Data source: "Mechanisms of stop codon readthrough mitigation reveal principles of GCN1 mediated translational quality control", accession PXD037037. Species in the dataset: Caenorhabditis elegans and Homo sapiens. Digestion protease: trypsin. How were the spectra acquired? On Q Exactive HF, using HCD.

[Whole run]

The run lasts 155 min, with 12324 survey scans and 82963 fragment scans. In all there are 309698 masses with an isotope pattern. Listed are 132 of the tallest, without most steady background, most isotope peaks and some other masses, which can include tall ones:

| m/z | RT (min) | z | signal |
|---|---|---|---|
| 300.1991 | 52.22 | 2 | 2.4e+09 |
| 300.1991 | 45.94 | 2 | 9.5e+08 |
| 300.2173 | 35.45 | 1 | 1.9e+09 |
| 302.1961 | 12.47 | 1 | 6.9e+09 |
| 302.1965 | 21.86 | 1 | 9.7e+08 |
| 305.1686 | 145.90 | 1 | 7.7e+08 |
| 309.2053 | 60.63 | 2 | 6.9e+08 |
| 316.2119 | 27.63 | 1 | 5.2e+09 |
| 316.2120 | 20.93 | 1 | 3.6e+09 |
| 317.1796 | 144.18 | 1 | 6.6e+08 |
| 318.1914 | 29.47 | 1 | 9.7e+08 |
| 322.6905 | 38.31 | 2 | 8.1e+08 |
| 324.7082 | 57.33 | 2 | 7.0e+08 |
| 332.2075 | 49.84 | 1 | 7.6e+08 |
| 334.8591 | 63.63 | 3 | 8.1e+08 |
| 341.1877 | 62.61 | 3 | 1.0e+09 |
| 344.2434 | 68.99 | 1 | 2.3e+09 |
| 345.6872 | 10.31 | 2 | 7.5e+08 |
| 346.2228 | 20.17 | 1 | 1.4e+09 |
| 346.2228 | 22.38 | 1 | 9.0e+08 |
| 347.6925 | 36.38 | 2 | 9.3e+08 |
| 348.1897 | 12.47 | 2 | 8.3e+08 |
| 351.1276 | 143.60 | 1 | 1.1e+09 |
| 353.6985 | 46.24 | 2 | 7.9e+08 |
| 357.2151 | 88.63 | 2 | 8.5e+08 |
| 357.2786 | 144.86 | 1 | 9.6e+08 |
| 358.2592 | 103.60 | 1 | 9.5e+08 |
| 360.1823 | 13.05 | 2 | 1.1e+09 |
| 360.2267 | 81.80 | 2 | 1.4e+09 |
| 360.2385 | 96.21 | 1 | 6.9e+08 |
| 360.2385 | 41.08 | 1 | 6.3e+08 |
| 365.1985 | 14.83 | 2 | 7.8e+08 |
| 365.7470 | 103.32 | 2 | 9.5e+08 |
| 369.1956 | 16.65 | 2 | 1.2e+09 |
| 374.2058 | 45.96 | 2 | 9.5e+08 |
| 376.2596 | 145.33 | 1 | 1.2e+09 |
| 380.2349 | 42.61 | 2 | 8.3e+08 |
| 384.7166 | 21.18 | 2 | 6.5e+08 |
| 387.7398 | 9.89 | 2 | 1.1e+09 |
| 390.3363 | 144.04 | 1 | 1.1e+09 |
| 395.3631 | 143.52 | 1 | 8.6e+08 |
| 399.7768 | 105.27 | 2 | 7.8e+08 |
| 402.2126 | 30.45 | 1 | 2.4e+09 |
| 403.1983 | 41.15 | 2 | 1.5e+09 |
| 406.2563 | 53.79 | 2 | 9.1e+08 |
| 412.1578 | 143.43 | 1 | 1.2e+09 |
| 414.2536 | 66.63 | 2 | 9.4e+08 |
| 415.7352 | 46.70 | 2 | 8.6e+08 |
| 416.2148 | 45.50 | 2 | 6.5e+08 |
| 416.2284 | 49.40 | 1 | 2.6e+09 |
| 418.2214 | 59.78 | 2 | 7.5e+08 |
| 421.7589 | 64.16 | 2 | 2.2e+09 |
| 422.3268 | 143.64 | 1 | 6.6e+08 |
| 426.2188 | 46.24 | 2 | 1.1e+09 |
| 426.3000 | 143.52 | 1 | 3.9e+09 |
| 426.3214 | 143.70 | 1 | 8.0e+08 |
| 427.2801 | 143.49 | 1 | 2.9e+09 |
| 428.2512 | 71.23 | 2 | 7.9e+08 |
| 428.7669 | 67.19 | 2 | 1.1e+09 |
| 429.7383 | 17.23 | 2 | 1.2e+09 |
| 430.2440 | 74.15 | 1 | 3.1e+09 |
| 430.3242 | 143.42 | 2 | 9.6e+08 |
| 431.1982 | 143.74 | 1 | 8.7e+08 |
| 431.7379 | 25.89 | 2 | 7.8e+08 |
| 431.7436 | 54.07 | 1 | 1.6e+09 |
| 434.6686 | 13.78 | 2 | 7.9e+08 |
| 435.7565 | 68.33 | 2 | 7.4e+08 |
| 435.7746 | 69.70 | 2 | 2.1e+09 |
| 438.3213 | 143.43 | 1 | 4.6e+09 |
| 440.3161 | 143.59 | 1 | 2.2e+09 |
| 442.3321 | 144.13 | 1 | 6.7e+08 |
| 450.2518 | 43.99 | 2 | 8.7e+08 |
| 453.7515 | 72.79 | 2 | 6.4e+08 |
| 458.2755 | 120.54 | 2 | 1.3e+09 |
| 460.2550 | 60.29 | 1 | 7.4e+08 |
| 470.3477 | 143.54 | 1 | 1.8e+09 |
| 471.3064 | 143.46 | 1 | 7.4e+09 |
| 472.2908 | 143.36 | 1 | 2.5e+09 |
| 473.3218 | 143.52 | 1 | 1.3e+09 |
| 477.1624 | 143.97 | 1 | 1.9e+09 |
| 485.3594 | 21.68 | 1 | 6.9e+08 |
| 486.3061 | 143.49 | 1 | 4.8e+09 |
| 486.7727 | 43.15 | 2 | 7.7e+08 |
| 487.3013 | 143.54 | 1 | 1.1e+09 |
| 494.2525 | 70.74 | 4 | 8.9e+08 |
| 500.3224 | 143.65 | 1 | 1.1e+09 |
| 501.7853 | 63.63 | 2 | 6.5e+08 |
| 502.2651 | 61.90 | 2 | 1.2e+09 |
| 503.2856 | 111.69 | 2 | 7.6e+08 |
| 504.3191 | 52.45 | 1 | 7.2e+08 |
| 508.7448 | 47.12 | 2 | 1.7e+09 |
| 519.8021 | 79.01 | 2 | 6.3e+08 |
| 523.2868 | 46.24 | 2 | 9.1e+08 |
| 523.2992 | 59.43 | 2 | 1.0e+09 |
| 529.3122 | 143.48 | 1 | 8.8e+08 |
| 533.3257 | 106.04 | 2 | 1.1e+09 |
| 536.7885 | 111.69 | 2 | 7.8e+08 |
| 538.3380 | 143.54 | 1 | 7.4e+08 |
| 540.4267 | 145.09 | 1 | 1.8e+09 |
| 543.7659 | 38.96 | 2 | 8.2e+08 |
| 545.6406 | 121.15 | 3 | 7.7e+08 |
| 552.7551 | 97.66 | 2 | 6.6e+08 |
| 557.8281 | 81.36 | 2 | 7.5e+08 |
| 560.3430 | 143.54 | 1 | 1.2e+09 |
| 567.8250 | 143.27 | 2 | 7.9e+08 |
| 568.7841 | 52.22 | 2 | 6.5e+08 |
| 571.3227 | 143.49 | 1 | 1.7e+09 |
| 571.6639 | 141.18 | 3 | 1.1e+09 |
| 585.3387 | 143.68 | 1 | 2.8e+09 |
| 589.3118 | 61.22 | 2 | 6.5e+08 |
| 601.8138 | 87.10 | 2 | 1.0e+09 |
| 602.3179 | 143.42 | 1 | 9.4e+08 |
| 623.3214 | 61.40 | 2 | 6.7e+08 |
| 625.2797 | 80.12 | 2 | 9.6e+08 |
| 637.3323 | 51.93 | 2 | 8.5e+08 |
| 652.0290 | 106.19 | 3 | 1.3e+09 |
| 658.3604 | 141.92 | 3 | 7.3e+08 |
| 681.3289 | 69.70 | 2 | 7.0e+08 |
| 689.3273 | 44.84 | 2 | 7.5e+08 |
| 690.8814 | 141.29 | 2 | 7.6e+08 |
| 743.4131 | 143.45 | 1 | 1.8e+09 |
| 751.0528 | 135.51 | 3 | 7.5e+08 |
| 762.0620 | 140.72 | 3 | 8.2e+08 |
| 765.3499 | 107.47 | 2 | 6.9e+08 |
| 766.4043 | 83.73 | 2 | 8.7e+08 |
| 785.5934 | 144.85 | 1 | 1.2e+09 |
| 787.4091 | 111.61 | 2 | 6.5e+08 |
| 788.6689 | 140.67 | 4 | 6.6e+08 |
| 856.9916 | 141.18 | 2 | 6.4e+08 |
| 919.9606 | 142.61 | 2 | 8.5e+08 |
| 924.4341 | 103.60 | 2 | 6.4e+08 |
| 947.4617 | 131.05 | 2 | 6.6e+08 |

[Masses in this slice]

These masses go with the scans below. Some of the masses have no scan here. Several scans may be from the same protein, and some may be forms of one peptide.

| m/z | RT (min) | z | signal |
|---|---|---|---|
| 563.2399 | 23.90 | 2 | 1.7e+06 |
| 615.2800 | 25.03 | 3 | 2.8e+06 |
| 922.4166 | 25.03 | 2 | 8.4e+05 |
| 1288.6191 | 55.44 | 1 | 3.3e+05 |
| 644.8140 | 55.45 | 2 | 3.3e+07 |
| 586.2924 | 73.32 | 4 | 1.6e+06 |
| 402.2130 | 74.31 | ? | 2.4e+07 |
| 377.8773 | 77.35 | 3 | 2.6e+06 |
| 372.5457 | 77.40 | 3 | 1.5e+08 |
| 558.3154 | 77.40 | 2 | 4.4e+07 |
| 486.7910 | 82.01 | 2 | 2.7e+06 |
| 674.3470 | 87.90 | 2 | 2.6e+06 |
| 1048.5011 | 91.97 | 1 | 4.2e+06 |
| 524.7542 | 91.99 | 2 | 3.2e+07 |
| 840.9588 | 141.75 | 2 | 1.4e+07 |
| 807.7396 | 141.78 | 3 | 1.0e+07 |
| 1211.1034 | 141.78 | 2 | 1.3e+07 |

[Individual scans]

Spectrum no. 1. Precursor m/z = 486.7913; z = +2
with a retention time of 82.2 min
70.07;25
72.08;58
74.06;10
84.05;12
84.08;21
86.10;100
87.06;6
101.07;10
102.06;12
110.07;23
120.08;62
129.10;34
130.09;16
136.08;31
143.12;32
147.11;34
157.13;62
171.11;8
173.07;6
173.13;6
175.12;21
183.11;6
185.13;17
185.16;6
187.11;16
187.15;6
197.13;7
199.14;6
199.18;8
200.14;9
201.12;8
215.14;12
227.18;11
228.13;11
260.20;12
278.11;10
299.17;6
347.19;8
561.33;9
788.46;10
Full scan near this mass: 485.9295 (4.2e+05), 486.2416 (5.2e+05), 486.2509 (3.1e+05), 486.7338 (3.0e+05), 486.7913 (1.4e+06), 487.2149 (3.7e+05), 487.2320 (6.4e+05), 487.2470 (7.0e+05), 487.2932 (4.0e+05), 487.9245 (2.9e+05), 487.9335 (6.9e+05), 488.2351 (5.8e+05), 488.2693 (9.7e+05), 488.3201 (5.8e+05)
Peak identities:
immonium T: 74.06
immonium E-18: 84.05
immonium K-17: 84.08
immonium L/I: 86.10
immonium N: 87.06
immonium E: 102.06
y1-18: 129.10
y1-17: 130.09
y1: 147.11
a2: 157.13
b2: 185.13
b3: 299.17
y3: 347.19
y5: 561.33
y7: 788.46
Rank 1: AINITLAEK (confidence 98%)
From: Cleavage stimulation factor (Q18907)

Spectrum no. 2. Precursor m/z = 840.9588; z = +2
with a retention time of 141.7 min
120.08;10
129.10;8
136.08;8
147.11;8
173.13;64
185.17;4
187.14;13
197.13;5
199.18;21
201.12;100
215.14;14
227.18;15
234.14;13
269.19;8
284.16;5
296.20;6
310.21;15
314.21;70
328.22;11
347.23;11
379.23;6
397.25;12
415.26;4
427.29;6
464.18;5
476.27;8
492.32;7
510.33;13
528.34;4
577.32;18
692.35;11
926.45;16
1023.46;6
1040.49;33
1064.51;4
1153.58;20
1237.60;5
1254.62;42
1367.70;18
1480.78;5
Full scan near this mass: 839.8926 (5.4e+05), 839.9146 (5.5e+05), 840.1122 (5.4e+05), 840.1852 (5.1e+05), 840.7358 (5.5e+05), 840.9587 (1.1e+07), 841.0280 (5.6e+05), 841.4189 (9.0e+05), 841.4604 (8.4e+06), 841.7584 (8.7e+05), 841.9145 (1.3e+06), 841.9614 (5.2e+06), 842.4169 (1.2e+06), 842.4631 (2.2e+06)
Peak identities:
immonium F: 120.08
y1-18: 129.10
y1: 147.11
a2: 173.13
internal IT-28: 187.14
internal IT-18: 197.13
internal II-28: 199.18
b2: 201.12
internal IT: 215.14
internal II: 227.18
y2: 234.14
b3-18: 296.20
internal IIT-18: 310.21
b3: 314.21
internal IIT: 328.22
y3: 347.23
b4: 427.29
internal NSFD: 464.18
y4: 476.27
b5-18: 510.33
b5: 528.34
y5: 577.32
y6: 692.35
y8: 926.45
y9-17: 1023.46
y9: 1040.49
y10: 1153.58
y11-17: 1237.60
y11: 1254.62
y12: 1367.70
y13: 1480.78
Rank 1: SIIITINSFDTELSK (confidence 99%)
From: V-type proton ATPase subunit (vha-16, Q95YD5)

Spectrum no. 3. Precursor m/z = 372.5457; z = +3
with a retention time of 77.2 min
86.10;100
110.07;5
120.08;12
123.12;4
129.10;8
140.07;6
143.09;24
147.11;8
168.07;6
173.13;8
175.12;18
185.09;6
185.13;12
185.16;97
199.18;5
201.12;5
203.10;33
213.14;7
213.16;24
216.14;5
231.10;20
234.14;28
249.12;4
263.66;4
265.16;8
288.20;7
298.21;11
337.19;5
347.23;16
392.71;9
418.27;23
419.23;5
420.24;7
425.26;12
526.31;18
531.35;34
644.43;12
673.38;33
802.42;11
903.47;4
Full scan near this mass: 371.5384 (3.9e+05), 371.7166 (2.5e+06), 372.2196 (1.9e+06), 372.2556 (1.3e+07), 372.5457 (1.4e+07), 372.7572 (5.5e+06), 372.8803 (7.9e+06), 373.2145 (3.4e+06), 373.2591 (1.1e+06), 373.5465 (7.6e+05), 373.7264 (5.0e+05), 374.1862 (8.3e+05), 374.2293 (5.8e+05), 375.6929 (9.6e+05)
Peak identities:
immonium L/I: 86.10
immonium H: 110.07
immonium F: 120.08
internal VT-28: 173.13
y1: 175.12
a2: 185.16
internal VT: 201.12
internal TE-28: 203.10
y3^2: 213.14
b2: 213.16
internal TE: 231.10
internal FT: 249.12
y4^2: 263.66
y2: 288.20
y5^2: 337.19
y6-18^2: 392.71
y3: 425.26
y4: 526.31
y5: 673.38
y6: 802.42
y7: 903.47
Rank 1: LVTEFTHLR (confidence 99%)
From: V-type proton ATPase subunit (vha-16, Q95YD5)

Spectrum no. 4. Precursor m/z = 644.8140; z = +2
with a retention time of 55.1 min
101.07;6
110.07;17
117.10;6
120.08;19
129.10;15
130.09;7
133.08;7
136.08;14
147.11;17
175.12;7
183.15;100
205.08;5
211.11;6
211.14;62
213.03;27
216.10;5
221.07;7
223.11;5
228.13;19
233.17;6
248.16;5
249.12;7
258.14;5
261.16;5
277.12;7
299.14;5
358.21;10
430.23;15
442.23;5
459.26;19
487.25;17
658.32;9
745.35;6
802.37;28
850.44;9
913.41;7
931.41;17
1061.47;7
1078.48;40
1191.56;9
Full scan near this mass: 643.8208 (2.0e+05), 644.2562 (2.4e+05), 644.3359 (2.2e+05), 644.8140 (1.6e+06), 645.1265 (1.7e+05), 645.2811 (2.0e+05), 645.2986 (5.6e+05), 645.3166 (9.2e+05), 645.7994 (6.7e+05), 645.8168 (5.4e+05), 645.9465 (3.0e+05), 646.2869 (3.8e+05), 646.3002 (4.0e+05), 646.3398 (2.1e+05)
Peak identities:
immonium F: 120.08
y1-18: 129.10
y1-17: 130.09
y1: 147.11
a2: 183.15
b2: 211.14
internal LF-28: 233.17
internal FE-28: 249.12
y2-18: 258.14
internal LF: 261.16
internal FE: 277.12
b3: 358.21
y4: 430.23
a4: 459.26
b4: 487.25
y7: 658.32
y8: 745.35
b8: 802.37
y10-18: 913.41
y10: 931.41
y11-17: 1061.47
y11: 1078.48
y12: 1191.56
Rank 1: PLFEGSGNGPGEK (confidence 99%)
From: V-type proton ATPase subunit (vha-16, Q95YD5)

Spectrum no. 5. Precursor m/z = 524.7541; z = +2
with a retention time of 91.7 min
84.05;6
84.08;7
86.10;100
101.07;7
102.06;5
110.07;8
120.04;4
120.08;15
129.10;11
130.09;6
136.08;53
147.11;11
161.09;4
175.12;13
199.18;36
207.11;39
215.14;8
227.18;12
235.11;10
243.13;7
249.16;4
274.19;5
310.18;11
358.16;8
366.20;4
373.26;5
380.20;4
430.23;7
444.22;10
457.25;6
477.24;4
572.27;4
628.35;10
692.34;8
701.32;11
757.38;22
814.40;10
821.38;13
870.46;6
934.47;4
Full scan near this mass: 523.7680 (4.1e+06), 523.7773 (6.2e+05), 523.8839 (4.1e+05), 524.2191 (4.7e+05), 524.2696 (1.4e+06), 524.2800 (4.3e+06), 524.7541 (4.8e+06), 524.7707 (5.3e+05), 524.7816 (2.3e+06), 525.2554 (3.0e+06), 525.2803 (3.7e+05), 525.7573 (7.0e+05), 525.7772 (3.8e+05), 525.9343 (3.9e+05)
Peak identities:
immonium E-18: 84.05
immonium K-17: 84.08
immonium L/I: 86.10
immonium E: 102.06
immonium F: 120.08
y1-18: 129.10
y1-17: 130.09
immonium Y: 136.08
y1: 147.11
a2: 207.11
internal IE-28: 215.14
b2: 235.11
internal IE: 243.13
y2: 310.18
internal IED: 358.16
y3: 457.25
b4: 477.24
y4: 572.27
y5: 701.32
y6: 814.40
Rank 1: AYIEDFYK (confidence 99%)
From: V-type proton ATPase subunit (vha-16, Q95YD5)

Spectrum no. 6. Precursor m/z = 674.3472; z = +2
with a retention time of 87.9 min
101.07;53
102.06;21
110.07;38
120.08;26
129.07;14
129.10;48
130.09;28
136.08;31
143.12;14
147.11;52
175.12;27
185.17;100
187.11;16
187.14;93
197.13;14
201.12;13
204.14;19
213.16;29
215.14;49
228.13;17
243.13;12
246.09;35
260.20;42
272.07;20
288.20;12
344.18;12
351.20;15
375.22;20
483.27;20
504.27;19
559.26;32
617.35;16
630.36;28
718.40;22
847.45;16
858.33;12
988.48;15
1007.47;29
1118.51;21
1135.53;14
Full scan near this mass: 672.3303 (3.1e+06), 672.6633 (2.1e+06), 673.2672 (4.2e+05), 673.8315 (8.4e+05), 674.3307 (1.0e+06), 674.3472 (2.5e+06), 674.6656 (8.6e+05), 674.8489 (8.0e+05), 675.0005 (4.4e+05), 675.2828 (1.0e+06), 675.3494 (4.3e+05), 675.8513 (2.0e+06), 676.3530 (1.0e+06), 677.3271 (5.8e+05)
Peak identities:
immonium Q: 101.07
immonium E: 102.06
y1-18: 129.10
y1-17: 130.09
y1: 147.11
a2: 185.17
b2: 213.16
y2: 260.20
internal ETL: 344.18
y3: 375.22
y4: 504.27
y9-18^2: 559.26
y5: 617.35
y6: 718.40
y7: 847.45
y8: 1007.47
y9-17: 1118.51
y9: 1135.53
Rank 1: LVQC(cam)ETLEDLK (confidence 99%)
From: V-type proton ATPase subunit (vha-16, Q95YD5) (or a close relative)

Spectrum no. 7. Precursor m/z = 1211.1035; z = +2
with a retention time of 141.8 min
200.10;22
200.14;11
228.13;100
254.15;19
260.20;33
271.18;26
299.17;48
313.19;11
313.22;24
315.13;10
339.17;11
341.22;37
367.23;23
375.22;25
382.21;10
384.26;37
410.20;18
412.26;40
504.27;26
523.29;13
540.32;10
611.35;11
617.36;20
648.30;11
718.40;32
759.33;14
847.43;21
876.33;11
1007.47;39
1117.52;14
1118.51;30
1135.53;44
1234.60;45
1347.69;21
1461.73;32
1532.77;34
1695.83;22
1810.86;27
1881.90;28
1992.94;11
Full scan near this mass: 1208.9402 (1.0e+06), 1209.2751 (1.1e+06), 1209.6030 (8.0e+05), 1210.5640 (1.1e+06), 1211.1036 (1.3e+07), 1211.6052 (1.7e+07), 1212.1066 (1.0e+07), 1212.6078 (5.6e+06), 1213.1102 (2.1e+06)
Against scan 6, the neutral mass is about 1073.51 Da heavier. Recurring here: scan 6's y2, y3, y4, y5, y6, y7, y8 and y9.
Peak identities:
internal AQ: 200.10
a3: 200.14
b3: 228.13
y2: 260.20
internal ANL: 299.17
internal LAQ: 313.19
a4: 313.22
internal QAD: 315.13
b4: 341.22
y3: 375.22
a5: 384.26
b5: 412.26
y4: 504.27
b6-17: 523.29
b6: 540.32
b7: 611.35
y5: 617.36
y6: 718.40
y7: 847.43
y8: 1007.47
y9-18: 1117.52
y9-17: 1118.51
y9: 1135.53
y10: 1234.60
y11: 1347.69
y12: 1461.73
y13: 1532.77
y14: 1695.83
y15: 1810.86
y16: 1881.90
y17-17: 1992.94
Rank 1: GGLLAQADYANLVQC(cam)ETLEDLK (confidence 99%)
From: V-type proton ATPase subunit (vha-16, Q95YD5)

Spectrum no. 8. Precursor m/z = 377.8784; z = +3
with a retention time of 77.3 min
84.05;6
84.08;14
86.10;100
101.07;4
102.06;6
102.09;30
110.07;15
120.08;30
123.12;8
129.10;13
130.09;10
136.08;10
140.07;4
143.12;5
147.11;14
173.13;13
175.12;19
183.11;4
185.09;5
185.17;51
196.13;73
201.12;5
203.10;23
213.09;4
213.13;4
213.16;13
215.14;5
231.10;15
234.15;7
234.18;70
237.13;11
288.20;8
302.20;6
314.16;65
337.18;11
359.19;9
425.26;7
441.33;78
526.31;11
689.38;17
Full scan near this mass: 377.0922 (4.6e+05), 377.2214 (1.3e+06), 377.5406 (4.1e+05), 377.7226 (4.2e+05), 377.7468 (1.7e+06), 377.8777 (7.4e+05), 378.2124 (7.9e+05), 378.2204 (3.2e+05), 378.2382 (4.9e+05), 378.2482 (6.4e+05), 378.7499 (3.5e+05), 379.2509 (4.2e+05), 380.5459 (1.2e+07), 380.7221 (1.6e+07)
Peak identities: no ion series assigned
Rank 1: no confident match

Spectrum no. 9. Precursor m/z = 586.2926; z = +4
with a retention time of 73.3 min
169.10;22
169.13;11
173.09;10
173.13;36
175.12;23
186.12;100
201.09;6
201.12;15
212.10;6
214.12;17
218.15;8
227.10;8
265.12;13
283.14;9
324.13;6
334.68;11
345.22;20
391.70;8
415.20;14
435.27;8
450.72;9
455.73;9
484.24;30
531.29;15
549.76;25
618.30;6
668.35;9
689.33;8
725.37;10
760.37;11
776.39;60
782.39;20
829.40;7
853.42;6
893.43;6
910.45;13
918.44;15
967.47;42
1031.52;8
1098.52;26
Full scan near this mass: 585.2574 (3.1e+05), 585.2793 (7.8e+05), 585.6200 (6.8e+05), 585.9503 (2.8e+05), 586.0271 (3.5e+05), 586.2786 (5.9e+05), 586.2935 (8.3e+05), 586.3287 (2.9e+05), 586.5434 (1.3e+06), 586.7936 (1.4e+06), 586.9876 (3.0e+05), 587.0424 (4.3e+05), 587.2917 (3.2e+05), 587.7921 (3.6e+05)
Peak identities:
y1: 175.12
a2: 186.12
b2: 214.12
internal GPQ: 283.14
internal HAD: 324.13
y6^2: 334.68
y3: 345.22
y8^2: 391.70
y10^2: 455.73
y11^2: 484.24
y5: 531.29
y12^2: 549.76
internal PTHGPQ: 618.30
y6: 668.35
y7: 725.37
y8: 782.39
b19-17^2: 829.40
y9: 853.42
y10-17: 893.43
y10: 910.45
y11: 967.47
y12: 1098.52
Rank 1: NVPTHGPQAASAIMGGAGGHADVAR (confidence 90%)
From: Cleavage stimulation factor (Q18907)

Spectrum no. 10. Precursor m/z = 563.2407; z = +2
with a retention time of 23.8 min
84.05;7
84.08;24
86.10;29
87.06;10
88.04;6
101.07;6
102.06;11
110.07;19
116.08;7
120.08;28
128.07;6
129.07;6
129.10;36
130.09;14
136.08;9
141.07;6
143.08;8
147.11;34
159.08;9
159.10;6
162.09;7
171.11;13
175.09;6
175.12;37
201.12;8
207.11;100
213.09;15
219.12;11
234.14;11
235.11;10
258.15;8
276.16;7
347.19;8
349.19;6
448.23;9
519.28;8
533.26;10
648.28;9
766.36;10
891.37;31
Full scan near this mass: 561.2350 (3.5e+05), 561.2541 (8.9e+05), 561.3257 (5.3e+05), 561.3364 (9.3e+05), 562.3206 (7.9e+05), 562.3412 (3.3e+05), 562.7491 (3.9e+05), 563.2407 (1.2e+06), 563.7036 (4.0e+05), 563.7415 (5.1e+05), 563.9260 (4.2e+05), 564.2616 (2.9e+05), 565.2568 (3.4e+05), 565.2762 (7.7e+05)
Peak identities:
immonium E-18: 84.05
immonium K-17: 84.08
immonium D: 88.04
immonium E: 102.06
immonium F: 120.08
y1-18: 129.10
y1-17: 130.09
y1: 147.11
a2: 207.11
b2: 235.11
y2-18: 258.15
y2: 276.16
y3: 347.19
y5: 533.26
y6: 648.28
y9: 891.37
Rank 1: SFGGEDGEAEK (confidence 99%)
From: Uncharacterized protein T20B12.3 (T20B12.3, P41843)

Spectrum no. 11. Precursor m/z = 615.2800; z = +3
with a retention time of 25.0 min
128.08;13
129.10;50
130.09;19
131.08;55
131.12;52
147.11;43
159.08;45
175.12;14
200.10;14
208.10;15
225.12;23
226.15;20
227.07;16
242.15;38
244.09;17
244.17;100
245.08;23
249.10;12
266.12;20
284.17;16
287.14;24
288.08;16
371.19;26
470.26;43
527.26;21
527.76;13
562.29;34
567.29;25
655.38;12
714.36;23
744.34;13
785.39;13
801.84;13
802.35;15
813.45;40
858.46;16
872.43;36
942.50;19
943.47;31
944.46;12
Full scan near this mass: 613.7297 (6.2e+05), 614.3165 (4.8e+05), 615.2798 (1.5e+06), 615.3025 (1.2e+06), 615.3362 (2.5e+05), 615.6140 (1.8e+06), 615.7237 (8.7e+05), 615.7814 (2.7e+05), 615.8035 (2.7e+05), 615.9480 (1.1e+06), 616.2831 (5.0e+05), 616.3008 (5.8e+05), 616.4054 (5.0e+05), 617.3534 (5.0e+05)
Peak identities:
y1-18: 129.10
y1-17: 130.09
y1: 147.11
b2-17: 225.12
y2-18: 226.15
b2: 242.15
y2: 244.17
internal DGD: 288.08
y4: 470.26
y10-18^2: 527.26
y10-17^2: 527.76
y6: 655.38
y14^2: 744.34
y15^2: 801.84
y15^2 iso1: 802.35
y8: 813.45
y9: 942.50
Rank 1: LQDGDEDEEGTGKPEPK (confidence 99%)
From: Uncharacterized protein T20B12.3 (T20B12.3, P41843)

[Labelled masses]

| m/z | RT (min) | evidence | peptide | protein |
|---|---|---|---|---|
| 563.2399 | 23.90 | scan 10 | SFGGEDGEAEK | T20B12.3 |
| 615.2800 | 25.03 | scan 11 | LQDGDEDEEGTGKPEPK | T20B12.3 |
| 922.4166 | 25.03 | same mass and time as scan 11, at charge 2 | LQDGDEDEEGTGKPEPK | T20B12.3 |
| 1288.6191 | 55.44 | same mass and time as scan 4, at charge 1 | PLFEGSGNGPGEK | vha-16 |
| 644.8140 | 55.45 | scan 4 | PLFEGSGNGPGEK | vha-16 |
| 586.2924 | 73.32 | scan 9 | NVPTHGPQAASAIMGGAGGHADVAR | Cleavage stimulation factor (Q18907) |
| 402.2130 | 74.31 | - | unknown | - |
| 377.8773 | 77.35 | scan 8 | unknown | - |
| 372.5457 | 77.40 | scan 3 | LVTEFTHLR | vha-16 |
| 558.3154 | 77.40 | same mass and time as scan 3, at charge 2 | LVTEFTHLR | vha-16 |
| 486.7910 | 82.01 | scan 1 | AINITLAEK | Cleavage stimulation factor (Q18907) |
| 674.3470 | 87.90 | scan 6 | LVQC(cam)ETLEDLK | vha-16 (or a close relative) |
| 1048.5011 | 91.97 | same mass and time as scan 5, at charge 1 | AYIEDFYK | vha-16 |
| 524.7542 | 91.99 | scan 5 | AYIEDFYK | vha-16 |
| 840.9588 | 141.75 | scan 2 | SIIITINSFDTELSK | vha-16 |
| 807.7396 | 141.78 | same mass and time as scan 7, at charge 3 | GGLLAQADYANLVQC(cam)ETLEDLK | vha-16 |
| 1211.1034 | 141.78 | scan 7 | GGLLAQADYANLVQC(cam)ETLEDLK | vha-16 |

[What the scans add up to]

- Scans 1 and 9: 2 peptides of Cleavage stimulation factor (Q18907). These scans cover residues 184-192 and 556-580 of its 735 residues.
- Scans 2, 3, 4, 5, 6 and 7: 6 peptides of V-type proton ATPase subunit (vha-16, Q95YD5). These scans cover residues 22-43, 75-83, 185-192, 217-231 and 273-285 of its 348 residues. 1 of the peptides could also come from a close relative.
- Scans 10 and 11: 2 peptides of Uncharacterized protein T20B12.3 (T20B12.3, P41843). These scans cover residues 425-435 and 439-455 of its 504 residues.